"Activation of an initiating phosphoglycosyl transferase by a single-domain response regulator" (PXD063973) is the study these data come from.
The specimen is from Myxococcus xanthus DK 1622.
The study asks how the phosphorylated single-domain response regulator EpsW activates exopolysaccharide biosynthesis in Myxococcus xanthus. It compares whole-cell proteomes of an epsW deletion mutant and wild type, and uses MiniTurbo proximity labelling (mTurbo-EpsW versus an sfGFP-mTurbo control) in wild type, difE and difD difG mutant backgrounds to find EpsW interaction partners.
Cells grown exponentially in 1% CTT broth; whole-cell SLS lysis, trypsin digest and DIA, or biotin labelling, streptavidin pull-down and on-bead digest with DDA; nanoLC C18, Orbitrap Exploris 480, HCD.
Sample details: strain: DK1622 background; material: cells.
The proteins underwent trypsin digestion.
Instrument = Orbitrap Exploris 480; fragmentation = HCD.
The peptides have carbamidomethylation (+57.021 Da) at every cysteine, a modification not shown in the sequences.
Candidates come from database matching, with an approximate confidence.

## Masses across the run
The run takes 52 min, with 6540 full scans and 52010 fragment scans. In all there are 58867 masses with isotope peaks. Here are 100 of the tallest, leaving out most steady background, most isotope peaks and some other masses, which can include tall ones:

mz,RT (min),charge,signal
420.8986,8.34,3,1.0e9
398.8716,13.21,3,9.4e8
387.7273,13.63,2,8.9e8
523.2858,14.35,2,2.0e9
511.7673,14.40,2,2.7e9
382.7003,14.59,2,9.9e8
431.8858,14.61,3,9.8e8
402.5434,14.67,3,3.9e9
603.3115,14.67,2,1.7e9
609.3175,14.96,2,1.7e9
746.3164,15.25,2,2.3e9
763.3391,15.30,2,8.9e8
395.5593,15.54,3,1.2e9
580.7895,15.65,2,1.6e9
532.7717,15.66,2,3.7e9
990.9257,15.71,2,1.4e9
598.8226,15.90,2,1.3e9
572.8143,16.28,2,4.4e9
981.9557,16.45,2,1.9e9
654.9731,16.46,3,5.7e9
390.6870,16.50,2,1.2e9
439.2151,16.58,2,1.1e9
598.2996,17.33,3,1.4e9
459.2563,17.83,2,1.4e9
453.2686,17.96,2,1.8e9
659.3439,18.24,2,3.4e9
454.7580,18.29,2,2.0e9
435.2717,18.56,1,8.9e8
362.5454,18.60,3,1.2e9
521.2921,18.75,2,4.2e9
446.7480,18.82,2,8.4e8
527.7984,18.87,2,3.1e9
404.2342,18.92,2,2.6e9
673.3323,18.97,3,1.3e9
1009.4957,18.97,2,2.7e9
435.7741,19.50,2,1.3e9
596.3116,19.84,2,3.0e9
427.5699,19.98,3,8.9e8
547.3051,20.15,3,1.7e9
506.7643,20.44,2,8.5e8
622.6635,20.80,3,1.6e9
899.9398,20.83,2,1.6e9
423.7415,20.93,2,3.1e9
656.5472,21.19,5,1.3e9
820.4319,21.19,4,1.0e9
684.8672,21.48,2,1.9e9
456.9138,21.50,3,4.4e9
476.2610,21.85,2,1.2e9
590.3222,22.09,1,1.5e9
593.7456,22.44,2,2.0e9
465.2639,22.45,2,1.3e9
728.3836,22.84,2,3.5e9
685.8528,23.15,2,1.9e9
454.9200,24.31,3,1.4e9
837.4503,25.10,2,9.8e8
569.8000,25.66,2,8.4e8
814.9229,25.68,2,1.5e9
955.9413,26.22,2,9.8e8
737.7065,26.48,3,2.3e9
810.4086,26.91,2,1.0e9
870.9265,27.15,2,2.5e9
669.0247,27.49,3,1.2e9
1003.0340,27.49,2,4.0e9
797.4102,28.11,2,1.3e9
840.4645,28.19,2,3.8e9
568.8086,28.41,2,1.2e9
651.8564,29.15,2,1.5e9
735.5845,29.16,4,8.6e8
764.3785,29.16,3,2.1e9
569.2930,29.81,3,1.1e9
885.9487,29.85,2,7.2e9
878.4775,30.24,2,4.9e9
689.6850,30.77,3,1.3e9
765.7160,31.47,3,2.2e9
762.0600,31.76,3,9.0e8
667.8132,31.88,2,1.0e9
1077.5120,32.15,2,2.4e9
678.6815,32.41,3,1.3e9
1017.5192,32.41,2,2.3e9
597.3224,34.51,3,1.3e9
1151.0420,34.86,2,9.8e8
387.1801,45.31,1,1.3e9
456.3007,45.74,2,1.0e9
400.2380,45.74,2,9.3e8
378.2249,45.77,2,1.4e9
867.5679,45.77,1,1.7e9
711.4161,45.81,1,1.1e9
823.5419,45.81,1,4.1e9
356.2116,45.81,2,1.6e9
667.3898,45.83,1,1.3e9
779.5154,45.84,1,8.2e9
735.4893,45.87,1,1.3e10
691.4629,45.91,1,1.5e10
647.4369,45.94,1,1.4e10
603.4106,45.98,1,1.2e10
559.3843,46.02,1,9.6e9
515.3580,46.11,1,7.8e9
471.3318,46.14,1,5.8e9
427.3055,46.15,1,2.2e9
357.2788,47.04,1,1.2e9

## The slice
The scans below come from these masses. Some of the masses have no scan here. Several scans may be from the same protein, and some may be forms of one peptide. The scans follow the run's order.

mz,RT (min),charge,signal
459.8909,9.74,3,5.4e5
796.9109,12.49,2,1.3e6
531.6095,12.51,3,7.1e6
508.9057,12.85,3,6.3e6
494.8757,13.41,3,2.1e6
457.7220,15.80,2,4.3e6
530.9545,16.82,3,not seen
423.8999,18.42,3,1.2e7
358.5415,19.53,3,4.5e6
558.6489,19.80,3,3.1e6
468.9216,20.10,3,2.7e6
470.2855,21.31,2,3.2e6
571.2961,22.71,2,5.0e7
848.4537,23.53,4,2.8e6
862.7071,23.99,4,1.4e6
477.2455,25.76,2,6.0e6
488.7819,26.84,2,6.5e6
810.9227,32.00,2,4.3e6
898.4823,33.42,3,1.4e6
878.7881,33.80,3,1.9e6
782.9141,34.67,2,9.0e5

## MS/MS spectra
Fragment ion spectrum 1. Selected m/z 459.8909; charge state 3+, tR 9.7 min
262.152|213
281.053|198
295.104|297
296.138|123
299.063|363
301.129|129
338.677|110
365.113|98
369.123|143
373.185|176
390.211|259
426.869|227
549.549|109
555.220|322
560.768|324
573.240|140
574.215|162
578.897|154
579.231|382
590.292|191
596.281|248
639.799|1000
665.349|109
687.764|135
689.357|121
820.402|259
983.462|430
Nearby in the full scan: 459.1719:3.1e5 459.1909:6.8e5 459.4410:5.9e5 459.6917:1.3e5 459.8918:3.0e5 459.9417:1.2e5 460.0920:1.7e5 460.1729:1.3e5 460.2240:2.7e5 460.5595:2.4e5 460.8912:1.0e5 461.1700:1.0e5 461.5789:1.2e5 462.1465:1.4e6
Ion assignments:
y5	590.292
y6	689.357
y7	820.402
y8	983.462
y9^2+	560.768
y10^2+	596.281
y11^2+	639.799
y11^3+	426.869
internal SAH	296.138
internal HY	301.129
Candidates:
* VSAHYMVDRDGK	almost certain, 99%

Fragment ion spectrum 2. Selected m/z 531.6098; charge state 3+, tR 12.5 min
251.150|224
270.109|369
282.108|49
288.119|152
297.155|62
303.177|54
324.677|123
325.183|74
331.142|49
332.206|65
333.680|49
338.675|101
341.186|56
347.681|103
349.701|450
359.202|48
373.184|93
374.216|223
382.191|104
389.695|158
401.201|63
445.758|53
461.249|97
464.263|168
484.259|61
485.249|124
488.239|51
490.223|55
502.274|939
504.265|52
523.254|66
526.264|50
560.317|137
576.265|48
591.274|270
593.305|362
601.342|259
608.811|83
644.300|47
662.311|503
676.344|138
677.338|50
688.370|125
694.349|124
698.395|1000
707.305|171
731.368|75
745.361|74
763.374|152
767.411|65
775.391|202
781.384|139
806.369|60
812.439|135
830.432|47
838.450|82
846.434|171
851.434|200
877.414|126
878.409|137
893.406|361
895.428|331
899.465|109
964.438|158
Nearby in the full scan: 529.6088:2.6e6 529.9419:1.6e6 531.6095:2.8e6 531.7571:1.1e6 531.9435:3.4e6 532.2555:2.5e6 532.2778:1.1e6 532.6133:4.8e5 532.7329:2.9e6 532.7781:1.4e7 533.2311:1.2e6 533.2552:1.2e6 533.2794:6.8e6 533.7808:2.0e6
Ion assignments:
y2	303.177
y3	374.216
y4	502.274
y5	601.342
y6	698.395
y6^2+	349.701
y7	812.439
y8	899.465
b2	251.150
b4	464.263
b5	593.305
b5^2+	297.155
b6	694.349
b6^2+	347.681
b7	781.384
b8	895.428
y4-H2O	484.259
y4-NH3	485.249
y6-NH3^2+	341.186
b3-H2O	332.206
b6-H2O	676.344
b6-H2O^2+	338.675
b7-H2O	763.374
b7-H2O^2+	382.191
b8-H2O	877.414
b8-NH3	878.409
Candidates:
* HLVNETSNPVQAQR	almost certain, 99%
Likely also present: DTALATEADR (2+), giving b3 288.119, b4 401.201, y4 490.223, y5 591.274, y6 662.311, y7 775.391, y8 846.434

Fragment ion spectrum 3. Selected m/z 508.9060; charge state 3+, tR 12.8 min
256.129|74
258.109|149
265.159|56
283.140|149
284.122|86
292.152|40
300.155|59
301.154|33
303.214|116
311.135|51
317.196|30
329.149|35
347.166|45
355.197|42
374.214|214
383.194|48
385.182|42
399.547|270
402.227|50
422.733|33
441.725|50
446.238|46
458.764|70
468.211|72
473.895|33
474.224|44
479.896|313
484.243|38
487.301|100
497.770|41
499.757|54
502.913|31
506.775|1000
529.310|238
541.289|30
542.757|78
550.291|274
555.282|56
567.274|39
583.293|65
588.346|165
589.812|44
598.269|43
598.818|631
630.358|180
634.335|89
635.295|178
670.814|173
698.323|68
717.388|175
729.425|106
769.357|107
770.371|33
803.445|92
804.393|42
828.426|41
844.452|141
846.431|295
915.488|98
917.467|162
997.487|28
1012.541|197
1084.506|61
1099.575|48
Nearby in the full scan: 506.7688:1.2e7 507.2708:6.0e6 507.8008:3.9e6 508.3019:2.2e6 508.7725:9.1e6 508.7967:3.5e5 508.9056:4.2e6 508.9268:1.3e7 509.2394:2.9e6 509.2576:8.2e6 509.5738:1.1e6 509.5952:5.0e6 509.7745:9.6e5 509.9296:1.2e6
Ion assignments:
y3	347.166
y4	446.238
y5	583.293
y5^2+	292.152
y6	698.323
y7	769.357
y7^2+	385.182
y8^2+	441.725
y9	997.487
y10	1084.506
y10^2+	542.757
y12^2+	635.295
y13^2+	670.814
y14^3+	479.896
b3	256.129
y11-NH3^2+	598.269
p-H2O^3+	502.913
Candidates:
* SPAGQSDIADHVDGR	almost certain, 99%
Likely also present: EGAAPSPADVTPEKR (3+), giving b3 258.109, y2 303.214, b4 329.149, y4 529.310, y5 630.358, y6 729.425, y7 844.452, y8 915.488, y9 1012.541, y10 1099.575

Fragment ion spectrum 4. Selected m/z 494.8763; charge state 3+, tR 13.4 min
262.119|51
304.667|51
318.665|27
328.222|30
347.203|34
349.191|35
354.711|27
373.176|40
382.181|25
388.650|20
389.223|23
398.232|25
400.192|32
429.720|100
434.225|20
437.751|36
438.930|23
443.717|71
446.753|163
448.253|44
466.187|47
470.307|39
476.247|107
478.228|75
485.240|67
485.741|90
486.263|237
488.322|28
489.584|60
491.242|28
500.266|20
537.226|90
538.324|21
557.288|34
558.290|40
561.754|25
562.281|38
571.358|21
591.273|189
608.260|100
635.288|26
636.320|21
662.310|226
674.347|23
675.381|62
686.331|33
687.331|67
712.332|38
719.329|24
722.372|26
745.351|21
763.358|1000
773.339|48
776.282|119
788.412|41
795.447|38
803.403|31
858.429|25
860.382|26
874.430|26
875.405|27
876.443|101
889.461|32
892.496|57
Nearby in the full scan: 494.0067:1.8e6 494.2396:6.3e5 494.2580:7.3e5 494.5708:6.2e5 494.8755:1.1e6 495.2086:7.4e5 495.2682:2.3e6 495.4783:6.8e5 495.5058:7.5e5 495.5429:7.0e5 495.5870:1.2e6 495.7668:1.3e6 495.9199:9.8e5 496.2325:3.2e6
Ion assignments:
y3	466.187
y4	537.226
y5	608.260
b6	776.282
b6^2+	388.650
Candidates:
* MERDEDVAACMR	highly likely, 90%
Likely also present: LLTADETAR (2+), giving b3 328.222, y3 347.203, y4 476.247, y5 591.273, y6 662.310, y7 763.358, y8 876.443

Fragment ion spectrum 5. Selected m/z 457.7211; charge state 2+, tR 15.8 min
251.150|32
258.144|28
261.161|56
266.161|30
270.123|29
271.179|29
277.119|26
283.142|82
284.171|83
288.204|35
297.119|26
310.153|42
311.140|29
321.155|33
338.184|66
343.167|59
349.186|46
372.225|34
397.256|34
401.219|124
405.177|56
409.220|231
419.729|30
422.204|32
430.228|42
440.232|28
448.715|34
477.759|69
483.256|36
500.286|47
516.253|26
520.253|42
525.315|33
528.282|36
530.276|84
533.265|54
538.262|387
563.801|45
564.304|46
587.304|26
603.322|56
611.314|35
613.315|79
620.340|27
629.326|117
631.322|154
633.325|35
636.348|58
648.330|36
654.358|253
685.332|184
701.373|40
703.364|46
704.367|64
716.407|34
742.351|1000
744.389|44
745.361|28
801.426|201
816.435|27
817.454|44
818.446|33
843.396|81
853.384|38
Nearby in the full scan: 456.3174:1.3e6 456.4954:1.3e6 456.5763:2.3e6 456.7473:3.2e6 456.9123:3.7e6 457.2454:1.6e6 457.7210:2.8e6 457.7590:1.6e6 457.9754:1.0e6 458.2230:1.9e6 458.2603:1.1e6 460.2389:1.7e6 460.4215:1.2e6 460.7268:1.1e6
Ion assignments:
y2	338.184
y3	409.220
y4	538.262
y5	685.332
y5^2+	343.167
y6	742.351
y7	843.396
y7^2+	422.204
y2-NH3	321.155
y4-H2O	520.253
p-H2O^2+	448.715
internal FE	277.119
internal GFEA	405.177
Candidates:
* ATGFEAYR	almost certain, 99%
Likely also present: RMIETIEQGAPK (3+), giving y4 372.225, y5 500.286, b4 530.276, y6 629.326, b5 631.322

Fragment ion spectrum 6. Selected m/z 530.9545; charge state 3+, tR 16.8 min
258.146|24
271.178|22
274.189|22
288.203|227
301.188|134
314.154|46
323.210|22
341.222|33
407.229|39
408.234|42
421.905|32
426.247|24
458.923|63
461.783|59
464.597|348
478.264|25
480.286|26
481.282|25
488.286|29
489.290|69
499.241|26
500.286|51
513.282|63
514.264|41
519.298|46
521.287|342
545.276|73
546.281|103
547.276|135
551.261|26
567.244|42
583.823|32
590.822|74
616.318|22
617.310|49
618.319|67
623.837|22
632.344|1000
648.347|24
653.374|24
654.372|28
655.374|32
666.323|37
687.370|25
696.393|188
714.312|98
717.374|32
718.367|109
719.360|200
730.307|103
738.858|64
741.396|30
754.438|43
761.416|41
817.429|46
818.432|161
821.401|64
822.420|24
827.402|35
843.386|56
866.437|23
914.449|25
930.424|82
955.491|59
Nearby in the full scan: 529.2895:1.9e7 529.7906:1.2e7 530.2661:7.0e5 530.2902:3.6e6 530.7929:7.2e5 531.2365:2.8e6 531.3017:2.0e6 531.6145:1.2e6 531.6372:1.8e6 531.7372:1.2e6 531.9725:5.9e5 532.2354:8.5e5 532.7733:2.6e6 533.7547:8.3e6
Ion assignments:
y2	274.189
y4	500.286
y9	955.491
y11^2+	590.822
y13-NH3^2+	687.370
Candidates:
* EAPLPKPAESAPEVR	highly likely, 90%

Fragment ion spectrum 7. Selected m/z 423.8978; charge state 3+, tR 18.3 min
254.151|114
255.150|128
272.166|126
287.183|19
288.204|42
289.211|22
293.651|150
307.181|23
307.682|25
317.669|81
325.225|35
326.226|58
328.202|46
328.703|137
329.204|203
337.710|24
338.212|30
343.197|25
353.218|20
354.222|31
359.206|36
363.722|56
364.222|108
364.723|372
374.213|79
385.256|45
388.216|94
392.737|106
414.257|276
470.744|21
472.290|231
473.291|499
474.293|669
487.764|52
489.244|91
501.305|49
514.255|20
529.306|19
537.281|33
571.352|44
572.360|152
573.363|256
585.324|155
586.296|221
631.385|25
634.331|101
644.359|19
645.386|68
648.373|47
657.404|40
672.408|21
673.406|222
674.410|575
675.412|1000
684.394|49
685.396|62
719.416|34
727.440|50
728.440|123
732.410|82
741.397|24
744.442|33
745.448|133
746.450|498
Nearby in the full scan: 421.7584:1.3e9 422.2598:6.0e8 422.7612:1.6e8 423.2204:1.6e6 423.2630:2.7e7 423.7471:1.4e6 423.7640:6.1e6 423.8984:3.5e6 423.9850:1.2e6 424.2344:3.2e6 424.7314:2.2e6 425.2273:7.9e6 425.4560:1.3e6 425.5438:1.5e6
Ion assignments:
y3	374.213
y4	489.244
y5	586.296
y5^2+	293.651
b5	585.324
b6	684.394
Candidates:
* KDLIDVPDQAR	less likely, 35%

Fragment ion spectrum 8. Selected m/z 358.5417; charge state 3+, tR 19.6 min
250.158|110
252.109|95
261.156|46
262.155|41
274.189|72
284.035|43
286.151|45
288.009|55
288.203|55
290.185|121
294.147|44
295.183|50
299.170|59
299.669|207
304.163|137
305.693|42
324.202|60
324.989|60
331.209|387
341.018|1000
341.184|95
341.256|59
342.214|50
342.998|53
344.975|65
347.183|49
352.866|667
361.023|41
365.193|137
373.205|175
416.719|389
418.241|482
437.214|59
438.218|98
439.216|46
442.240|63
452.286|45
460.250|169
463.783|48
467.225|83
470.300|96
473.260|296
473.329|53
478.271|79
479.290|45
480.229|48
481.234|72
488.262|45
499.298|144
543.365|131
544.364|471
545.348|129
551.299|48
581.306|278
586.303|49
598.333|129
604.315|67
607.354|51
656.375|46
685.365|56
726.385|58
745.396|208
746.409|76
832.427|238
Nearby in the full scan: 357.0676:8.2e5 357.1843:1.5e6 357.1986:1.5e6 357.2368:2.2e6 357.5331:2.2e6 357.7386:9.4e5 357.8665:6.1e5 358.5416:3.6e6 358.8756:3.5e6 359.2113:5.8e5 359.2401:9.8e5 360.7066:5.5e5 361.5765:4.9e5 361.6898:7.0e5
Ion assignments:
y3	331.209
y4	418.241
y5	604.315
y7	832.427
y7^2+	416.719
y8^2+	473.260
b3	341.256
b4	470.300
b5	656.375
y5-H2O	586.303
y5-NH3^2+	294.147
b4-H2O	452.286
b6-NH3	726.385
p-NH3^3+	352.866
Candidates:
* KLVEWSVGR	almost certain, 99%

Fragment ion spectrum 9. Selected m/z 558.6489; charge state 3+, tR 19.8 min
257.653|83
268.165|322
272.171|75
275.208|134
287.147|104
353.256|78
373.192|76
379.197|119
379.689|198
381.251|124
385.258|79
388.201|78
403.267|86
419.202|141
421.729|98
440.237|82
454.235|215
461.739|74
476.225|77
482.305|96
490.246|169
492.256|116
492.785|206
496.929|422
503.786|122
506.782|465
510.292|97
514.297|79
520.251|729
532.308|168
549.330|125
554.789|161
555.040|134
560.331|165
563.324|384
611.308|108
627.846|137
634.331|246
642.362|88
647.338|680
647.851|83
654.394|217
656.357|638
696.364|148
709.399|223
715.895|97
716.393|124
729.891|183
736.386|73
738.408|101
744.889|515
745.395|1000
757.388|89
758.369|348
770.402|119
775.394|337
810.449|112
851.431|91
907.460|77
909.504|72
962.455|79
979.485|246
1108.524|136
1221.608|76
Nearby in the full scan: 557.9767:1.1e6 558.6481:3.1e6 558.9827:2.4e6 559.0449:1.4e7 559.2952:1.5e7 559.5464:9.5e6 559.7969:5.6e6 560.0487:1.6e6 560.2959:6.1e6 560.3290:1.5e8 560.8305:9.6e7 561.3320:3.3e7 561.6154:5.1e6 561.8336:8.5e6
Ion assignments:
y3	385.258
y4	482.305
y6	654.394
b6	770.402
b7	907.460
b7^2+	454.235
Candidates:
* IRELEEHIATPPLR	highly likely, 90%
Likely also present: FRDTPKPGILEGFQDEQKK (4+), giving y2 275.208, y3 403.267, b3 419.202, b4 520.251, y4 532.308, y5 647.338, b6 745.395, y6 775.394, y8 979.485, y9 1108.524, y10 1221.608

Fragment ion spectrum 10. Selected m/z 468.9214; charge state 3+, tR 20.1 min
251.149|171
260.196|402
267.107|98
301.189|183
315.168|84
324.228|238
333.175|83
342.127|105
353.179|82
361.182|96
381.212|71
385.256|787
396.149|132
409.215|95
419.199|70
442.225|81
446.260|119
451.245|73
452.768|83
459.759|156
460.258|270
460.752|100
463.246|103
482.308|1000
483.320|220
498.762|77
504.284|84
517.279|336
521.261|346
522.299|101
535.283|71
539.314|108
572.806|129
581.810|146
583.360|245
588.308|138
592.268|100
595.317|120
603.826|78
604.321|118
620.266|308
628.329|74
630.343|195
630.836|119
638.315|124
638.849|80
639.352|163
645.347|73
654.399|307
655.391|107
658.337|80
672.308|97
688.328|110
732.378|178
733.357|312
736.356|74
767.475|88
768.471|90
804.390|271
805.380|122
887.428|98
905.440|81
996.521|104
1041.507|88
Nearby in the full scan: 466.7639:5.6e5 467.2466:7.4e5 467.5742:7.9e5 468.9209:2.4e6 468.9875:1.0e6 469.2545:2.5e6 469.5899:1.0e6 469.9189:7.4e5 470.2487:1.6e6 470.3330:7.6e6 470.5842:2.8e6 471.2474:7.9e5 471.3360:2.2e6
Relative to scan 9, the neutral mass is about 269.18 Da lighter. Recurring here: scan 9's y3, y4 and y6.
Ion assignments:
y3	385.256
y4	482.308
y5	583.360
y6	654.399
y7	767.475
y8^2+	452.768
y10^2+	581.810
y10-H2O^2+	572.806
b5-H2O	620.266
b6-H2O	733.357
b7-H2O	804.390
b8-H2O	905.440
p-NH3^3+	463.246
internal EEH	396.149
Candidates:
* ELEEHIATPPLR	almost certain, 99%

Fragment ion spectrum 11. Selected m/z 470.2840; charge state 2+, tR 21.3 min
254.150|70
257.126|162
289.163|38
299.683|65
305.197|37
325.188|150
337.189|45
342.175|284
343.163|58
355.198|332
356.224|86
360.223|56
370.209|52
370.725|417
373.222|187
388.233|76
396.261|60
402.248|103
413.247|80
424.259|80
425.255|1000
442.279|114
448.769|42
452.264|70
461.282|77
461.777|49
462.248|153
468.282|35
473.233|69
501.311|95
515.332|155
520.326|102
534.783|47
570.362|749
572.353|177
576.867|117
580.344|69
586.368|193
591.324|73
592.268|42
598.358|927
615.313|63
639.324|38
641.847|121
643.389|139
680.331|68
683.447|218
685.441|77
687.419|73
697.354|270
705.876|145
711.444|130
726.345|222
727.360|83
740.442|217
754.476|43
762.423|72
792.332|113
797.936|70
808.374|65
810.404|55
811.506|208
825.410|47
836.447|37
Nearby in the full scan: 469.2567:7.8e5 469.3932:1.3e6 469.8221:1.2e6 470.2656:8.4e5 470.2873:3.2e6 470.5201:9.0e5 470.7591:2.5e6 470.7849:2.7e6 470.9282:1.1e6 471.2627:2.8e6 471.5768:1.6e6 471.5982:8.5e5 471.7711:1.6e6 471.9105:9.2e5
Ion assignments:
y3	360.223
y5	570.362
y6	683.447
y7	754.476
y8	811.506
b4	257.126
b5	370.209
b7	580.344
p-H2O^2+	461.282
p-NH3^2+	461.777
Candidates:
* GAGALPLNVK	almost certain, 99%

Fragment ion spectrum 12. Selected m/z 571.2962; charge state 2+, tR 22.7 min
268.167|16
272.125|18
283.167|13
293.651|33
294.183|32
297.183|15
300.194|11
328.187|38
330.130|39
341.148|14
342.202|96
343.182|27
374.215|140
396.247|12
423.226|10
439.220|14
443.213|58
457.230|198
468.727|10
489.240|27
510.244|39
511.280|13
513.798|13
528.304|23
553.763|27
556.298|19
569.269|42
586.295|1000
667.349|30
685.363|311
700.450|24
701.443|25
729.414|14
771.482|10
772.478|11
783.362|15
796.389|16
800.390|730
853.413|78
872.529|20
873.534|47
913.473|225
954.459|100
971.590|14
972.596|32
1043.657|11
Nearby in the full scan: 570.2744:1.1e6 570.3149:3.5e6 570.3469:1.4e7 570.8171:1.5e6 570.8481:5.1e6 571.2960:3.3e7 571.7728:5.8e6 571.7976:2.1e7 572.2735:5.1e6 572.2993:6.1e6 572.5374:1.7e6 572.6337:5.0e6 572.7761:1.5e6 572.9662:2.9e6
Ion assignments:
y3	374.215
y4	489.240
y5	586.295
y5^2+	293.651
y6	685.363
y6^2+	343.182
y7	800.390
y8	913.473
b3	342.202
b4	457.230
b5	556.298
y5-NH3	569.269
y6-H2O	667.349
y7-NH3	783.362
b4-H2O	439.220
a5	528.304
internal IDV	328.187
internal PDQ	341.148
Candidates:
* DLIDVPDQAR	almost certain, 99%
Likely also present: STTGELMEFK (2+), giving y2 294.183, y3 423.226, y6 796.389, y7 853.413, y8 954.459

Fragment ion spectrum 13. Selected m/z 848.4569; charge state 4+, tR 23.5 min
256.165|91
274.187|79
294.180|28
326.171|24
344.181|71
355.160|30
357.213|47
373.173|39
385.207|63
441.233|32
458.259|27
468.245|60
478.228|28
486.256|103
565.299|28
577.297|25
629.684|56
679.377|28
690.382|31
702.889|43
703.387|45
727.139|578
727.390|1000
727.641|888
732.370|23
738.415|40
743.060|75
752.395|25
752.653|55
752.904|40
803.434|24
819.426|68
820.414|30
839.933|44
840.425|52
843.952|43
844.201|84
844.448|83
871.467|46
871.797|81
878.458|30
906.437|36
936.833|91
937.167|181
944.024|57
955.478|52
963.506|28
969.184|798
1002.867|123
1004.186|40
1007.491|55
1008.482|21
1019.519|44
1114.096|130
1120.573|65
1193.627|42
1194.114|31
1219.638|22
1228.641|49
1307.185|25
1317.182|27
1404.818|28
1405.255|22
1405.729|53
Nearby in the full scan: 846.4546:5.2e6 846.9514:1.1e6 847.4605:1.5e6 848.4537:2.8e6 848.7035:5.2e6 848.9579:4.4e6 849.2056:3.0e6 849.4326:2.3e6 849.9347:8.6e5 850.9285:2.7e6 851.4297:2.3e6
Ion assignments:
y2	274.187
y9	955.478
y13^2+	702.889
y14^2+	738.415
y18^2+	944.024
y18^3+	629.684
y22^2+	1114.096
y22^3+	743.060
y25^2+	1228.641
y25^3+	819.426
y27^3+	871.467
y29^3+	936.833
y30^3+	969.184
y31^3+	1002.867
b3	256.165
b4	385.207
b5	486.256
y8-H2O	840.425
y25-H2O^2+	1219.638
b5-H2O	468.245
b6-H2O	565.299
a4	357.213
a5	458.259
p-H2O^4+	843.952
p-NH3^4+	844.201
internal PPV	294.180
internal PEV	326.171
internal LET	344.181
internal LETP	441.233
y13^2+ M+1	703.387
p-NH3^4+ M+1	844.448
y27^3+ M+1	871.797
y29^3+ M+1	937.167
Candidates:
* AALETPPVGVAGTPGGEPGKEAPLPK(me)PAESAPEVR	less likely, 35%

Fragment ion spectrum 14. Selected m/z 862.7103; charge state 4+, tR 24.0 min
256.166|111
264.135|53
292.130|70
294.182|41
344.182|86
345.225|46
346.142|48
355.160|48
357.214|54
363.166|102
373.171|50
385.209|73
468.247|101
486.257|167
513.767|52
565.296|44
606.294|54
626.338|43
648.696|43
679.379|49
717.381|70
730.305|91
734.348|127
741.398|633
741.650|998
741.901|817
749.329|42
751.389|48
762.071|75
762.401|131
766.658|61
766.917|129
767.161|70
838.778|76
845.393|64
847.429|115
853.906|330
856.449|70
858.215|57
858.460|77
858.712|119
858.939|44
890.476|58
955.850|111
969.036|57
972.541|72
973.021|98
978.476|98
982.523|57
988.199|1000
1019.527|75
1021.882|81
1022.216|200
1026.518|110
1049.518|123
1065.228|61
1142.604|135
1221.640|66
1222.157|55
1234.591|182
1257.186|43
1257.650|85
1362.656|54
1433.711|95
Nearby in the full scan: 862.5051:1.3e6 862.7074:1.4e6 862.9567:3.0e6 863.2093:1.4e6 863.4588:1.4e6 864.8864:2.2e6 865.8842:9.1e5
Ion assignments:
y3	345.225
y10	1026.518
y10^2+	513.767
y12^2+	626.338
y15^2+	766.917
y19^2+	972.541
y19^3+	648.696
y23^2+	1142.604
y23^3+	762.071
y25^2+	1221.640
y28^3+	890.476
y30^3+	955.850
y31^3+	988.199
y32^3+	1021.882
b3	256.166
b4	385.209
b5	486.257
b5-H2O	468.247
b6-H2O	565.296
a4	357.214
p-H2O^4+	858.215
p-NH3^4+	858.460
internal PPV	294.182
internal LET	344.182
y23^3+ M+1	762.401
p-NH3^4+ M+1	858.712
y32^3+ M+1	1022.216
Candidates:
* AALETPPVGVAGTPGGEPGKEAPLPKPAESAPEVRA	highly likely, 90%

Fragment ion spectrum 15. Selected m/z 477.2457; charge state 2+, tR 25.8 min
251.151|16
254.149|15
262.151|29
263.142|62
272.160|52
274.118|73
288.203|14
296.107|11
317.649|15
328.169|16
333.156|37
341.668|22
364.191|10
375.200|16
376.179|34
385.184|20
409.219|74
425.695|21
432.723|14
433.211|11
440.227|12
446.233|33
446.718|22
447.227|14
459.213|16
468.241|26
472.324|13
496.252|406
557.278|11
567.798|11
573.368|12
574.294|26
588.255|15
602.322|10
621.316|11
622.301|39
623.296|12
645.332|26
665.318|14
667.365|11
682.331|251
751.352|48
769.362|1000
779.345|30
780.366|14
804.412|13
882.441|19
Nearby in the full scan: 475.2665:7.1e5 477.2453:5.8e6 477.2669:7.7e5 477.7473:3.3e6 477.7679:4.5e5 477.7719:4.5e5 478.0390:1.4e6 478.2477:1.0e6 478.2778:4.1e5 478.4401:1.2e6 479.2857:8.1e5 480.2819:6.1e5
Ion assignments:
y2	262.151
y3	409.219
y4	496.252
y5	682.331
y5^2+	341.668
y6	769.362
y6^2+	385.184
y7	882.441
b3	272.160
y5-NH3^2+	333.156
y6-H2O	751.352
y6-H2O^2+	376.179
y7-H2O^2+	432.723
y7-NH3^2+	433.211
b3-H2O	254.149
b4-H2O	440.227
p-H2O^2+	468.241
internal SW	274.118
Candidates:
* ALSWSFSR	almost certain, 99%

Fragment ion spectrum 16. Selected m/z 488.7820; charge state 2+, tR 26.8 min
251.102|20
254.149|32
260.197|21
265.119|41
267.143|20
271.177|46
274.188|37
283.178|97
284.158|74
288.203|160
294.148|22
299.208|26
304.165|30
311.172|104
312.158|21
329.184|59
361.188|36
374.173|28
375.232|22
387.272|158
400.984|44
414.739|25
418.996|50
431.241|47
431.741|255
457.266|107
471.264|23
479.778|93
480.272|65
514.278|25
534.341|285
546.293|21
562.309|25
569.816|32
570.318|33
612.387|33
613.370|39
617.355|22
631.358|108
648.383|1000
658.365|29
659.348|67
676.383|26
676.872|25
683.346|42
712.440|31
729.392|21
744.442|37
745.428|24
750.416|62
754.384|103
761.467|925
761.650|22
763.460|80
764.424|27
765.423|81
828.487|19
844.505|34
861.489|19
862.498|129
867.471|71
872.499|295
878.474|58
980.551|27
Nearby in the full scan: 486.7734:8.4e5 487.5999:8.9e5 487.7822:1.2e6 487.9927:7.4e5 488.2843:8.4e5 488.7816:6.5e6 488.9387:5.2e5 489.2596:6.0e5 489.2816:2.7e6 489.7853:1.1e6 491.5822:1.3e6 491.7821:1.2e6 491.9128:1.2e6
Ion assignments:
y2	288.203
y3	387.272
y4	534.341
y5	648.383
y6	761.467
b3	329.184
y2-NH3	271.177
y5-NH3	631.358
y6-NH3	744.442
y7-H2O	844.505
b3-H2O	311.172
b3-NH3	312.158
p-H2O^2+	479.778
p-NH3^2+	480.272
internal NFV	361.188
Candidates:
* NTLNFVLR	almost certain, 99%
Likely also present: LGGVGTILAHEIER (3+), giving y4 546.293, y5 683.346, y6 754.384, y7 867.471, y8 980.551

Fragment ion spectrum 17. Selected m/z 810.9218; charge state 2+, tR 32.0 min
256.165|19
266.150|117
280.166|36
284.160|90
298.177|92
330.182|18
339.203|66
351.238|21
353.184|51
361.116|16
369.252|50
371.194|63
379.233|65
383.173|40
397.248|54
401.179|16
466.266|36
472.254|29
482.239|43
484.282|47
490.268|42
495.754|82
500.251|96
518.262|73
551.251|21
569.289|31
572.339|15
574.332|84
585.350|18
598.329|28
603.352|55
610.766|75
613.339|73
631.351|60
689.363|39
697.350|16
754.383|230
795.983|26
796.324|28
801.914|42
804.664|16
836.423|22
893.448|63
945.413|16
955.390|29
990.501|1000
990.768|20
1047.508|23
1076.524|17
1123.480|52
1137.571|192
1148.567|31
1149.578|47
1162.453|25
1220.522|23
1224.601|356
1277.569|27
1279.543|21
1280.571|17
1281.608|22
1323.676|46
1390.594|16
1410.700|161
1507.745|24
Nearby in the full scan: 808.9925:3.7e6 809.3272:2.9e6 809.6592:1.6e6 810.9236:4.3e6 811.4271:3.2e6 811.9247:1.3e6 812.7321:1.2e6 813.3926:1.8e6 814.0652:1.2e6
Ion assignments:
y5	574.332
y6	689.363
y7	836.423
y8	893.448
y9	990.501
y9^2+	495.754
y10	1137.571
y10^2+	569.289
y11	1224.601
y12	1323.676
y13	1410.700
y14	1507.745
y14^2+	754.383
b3	298.177
b4	397.248
b5	484.282
b6	631.351
b10	1047.508
y13-NH3^2+	697.350
b3-H2O	280.166
b4-H2O	379.233
b5-H2O	466.266
b6-H2O	613.339
a4	369.252
a6	603.352
p-H2O^2+	801.914
internal PSV-H2O	266.150
internal PSV	284.160
internal PSVS	371.194
internal PSVSF	518.262
Candidates:
* IPSVSFPGFDATQVR	almost certain, 99%

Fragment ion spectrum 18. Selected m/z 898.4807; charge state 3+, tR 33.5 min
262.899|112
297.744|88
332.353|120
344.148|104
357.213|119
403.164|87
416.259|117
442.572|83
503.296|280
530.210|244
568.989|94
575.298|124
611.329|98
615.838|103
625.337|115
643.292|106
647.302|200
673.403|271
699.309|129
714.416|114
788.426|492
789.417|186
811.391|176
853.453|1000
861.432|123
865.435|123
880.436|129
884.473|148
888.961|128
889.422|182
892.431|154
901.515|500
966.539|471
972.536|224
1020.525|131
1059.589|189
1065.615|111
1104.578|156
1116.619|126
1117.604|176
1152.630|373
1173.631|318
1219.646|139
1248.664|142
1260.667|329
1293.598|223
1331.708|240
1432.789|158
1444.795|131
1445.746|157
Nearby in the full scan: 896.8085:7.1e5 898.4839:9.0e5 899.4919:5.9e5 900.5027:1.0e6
Ion assignments:
y4	416.259
y5	503.296
y7	673.403
y8	788.426
y9	901.515
y10	972.536
y11	1059.589
y12	1116.619
y13	1173.631
y14	1260.667
y15	1331.708
y16	1444.795
y24^2+	1104.578
b4	357.213
b9	884.473
b12^2+	575.298
b13	1248.664
b15	1432.789
b13-H2O^2+	615.838
Candidates:
* AALTQSLQAGHAVLASGGSALDAVSAAVR picked at isotope +1	about even, 55%
* AALTQ(deam)SLQAGHAVLASGGSALDAVSAAVR	less likely, 25%
* AALTQSLQ(deam)AGHAVLASGGSALDAVSAAVR	less likely, 10%

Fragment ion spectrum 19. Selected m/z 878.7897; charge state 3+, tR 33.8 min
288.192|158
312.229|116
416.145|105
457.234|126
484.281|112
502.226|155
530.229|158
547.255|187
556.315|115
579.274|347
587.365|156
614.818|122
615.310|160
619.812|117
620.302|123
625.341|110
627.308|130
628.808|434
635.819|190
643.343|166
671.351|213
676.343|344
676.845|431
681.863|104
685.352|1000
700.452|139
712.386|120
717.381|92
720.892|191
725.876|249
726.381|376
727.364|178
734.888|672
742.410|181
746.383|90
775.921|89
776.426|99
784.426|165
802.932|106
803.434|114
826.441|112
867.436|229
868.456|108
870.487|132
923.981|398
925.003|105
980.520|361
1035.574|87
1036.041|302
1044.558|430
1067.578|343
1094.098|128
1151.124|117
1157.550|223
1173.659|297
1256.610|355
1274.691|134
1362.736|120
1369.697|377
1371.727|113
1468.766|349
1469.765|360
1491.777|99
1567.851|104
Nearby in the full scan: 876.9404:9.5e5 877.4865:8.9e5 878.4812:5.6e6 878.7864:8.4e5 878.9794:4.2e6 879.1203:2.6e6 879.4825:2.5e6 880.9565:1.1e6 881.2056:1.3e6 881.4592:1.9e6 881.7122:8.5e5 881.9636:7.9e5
Ion assignments:
y9	1067.578
y12	1362.736
y12^2+	681.863
y13	1491.777
y13^2+	746.383
y14^2+	802.932
y15^2+	867.436
y16^2+	923.981
y17^2+	980.520
y18^2+	1044.558
y19^2+	1094.098
y20^2+	1151.124
b5	547.255
y18-H2O^2+	1035.574
y18-NH3^2+	1036.041
b5-NH3	530.229
internal QLLE	484.281
y14^2+ M+1	803.434
Candidates:
* GFENVQLLEIEGTHPYVYGEVLK	highly likely, 90%
Likely also present: VKEAQSVNEGDVLVVLG (2+), giving y3 288.192, b5 556.315, b6 643.343, b7 742.410, b11 1157.550, b13 1369.697, b14 1468.766, b15 1567.851

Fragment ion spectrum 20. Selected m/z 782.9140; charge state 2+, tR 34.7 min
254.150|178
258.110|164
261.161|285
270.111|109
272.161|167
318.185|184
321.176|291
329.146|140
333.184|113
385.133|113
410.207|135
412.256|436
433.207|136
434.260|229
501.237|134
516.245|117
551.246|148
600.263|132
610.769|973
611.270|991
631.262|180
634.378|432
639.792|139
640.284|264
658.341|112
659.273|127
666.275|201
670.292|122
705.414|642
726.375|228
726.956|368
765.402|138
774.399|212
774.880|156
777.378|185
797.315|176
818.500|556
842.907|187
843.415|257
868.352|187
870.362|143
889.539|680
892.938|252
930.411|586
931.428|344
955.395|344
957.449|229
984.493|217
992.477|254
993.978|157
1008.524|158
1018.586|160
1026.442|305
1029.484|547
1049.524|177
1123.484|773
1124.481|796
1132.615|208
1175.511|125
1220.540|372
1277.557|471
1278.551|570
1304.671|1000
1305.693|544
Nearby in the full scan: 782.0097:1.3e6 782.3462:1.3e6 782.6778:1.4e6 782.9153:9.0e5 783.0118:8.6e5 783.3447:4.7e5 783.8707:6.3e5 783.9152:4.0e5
Ion assignments:
y3	321.176
y4	434.260
y6	634.378
y7	705.414
y8	818.500
y9	889.539
y10	1018.586
y11	1132.615
y13	1304.671
y14^2+	726.375
b2	261.161
b3	318.185
b4	433.207
b6-NH3	659.273
p-NH3^2+	774.399
internal LAS-H2O	254.150
internal LAS	272.161
Candidates:
* LFGDNEALASILSSK	almost certain, 99%

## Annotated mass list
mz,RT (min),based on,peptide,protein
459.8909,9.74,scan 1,VSAHYMVDRDGK,N-acetylmuramoyl-L-alanine amidase (Q1DDM5)
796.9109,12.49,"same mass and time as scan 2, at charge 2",HLVNETSNPVQAQR,Methyltransferase type 12 domain-containing protein (Q1DA57)
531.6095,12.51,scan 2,HLVNETSNPVQAQR,Methyltransferase type 12 domain-containing protein (Q1DA57)
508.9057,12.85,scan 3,SPAGQSDIADHVDGR,Methyltransferase type 12 domain-containing protein (Q1DA57)
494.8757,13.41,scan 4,MERDEDVAACMR,mutT
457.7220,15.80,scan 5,ATGFEAYR,Methyltransferase type 12 domain-containing protein (Q1DA57)
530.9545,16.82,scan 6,EAPLPKPAESAPEVR,lon2
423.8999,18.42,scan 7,KDLIDVPDQAR (only a guess),"lon2, if the peptide is right"
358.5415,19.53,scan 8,KLVEWSVGR,Methyltransferase type 12 domain-containing protein (Q1DA57)
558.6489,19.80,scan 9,IRELEEHIATPPLR,Methyltransferase type 12 domain-containing protein (Q1DA57)
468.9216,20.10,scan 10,ELEEHIATPPLR,Methyltransferase type 12 domain-containing protein (Q1DA57)
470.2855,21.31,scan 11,GAGALPLNVK,"Peptidase, M20 (Glutamate carboxypeptidase) family (Q1CZM7)"
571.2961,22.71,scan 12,DLIDVPDQAR,lon2
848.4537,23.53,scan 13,AALETPPVGVAGTPGGEPGKEAPLPK(me)PAESAPEVR (only a guess),"lon2, if the peptide is right"
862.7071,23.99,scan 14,AALETPPVGVAGTPGGEPGKEAPLPKPAESAPEVRA,lon2
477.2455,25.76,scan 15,ALSWSFSR,mutT
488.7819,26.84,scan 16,NTLNFVLR,Methyltransferase type 12 domain-containing protein (Q1DA57)
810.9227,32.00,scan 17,IPSVSFPGFDATQVR,"Peptidase, M20 (Glutamate carboxypeptidase) family (Q1CZM7)"
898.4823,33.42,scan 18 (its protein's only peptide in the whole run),AALTQSLQAGHAVLASGGSALDAVSAAVR picked at isotope +1 (modification uncertain),Isoaspartyl peptidase (Q1DD53) (rests on one peptide)
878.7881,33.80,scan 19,GFENVQLLEIEGTHPYVYGEVLK,"Peptidase, M20 (Glutamate carboxypeptidase) family (Q1CZM7)"
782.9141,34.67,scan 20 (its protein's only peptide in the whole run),LFGDNEALASILSSK,NADAR domain-containing protein (Q1D1J3) (rests on one peptide)

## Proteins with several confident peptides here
- Scans 2, 3, 5, 8, 9, 10 and 16: 7 peptides of Methyltransferase type 12 domain-containing protein (MXAN_2245, Q1DA57). These scans cover residues 2-9, 38-52, 298-305, 324-337, 352-365 and 387-395 of its 401 residues.
- Scans 4 and 15: 2 peptides of Mutator mutT protein (mutT, Q1D5H7). These scans cover residues 45-56 and 154-161 of its 162 residues.
- Scans 6, 12 and 14: 3 peptides of Lon protease 2 (lon2, P36774). These scans cover residues 766-775 and 792-827 of its 827 residues. Scans 7 and 13 may belong here too.
- Scans 11, 17 and 19: 3 peptides of Peptidase, M20 (Glutamate carboxypeptidase) family (MXAN_6011, Q1CZM7). These scans cover residues 29-43, 57-79 and 142-151 of its 468 residues.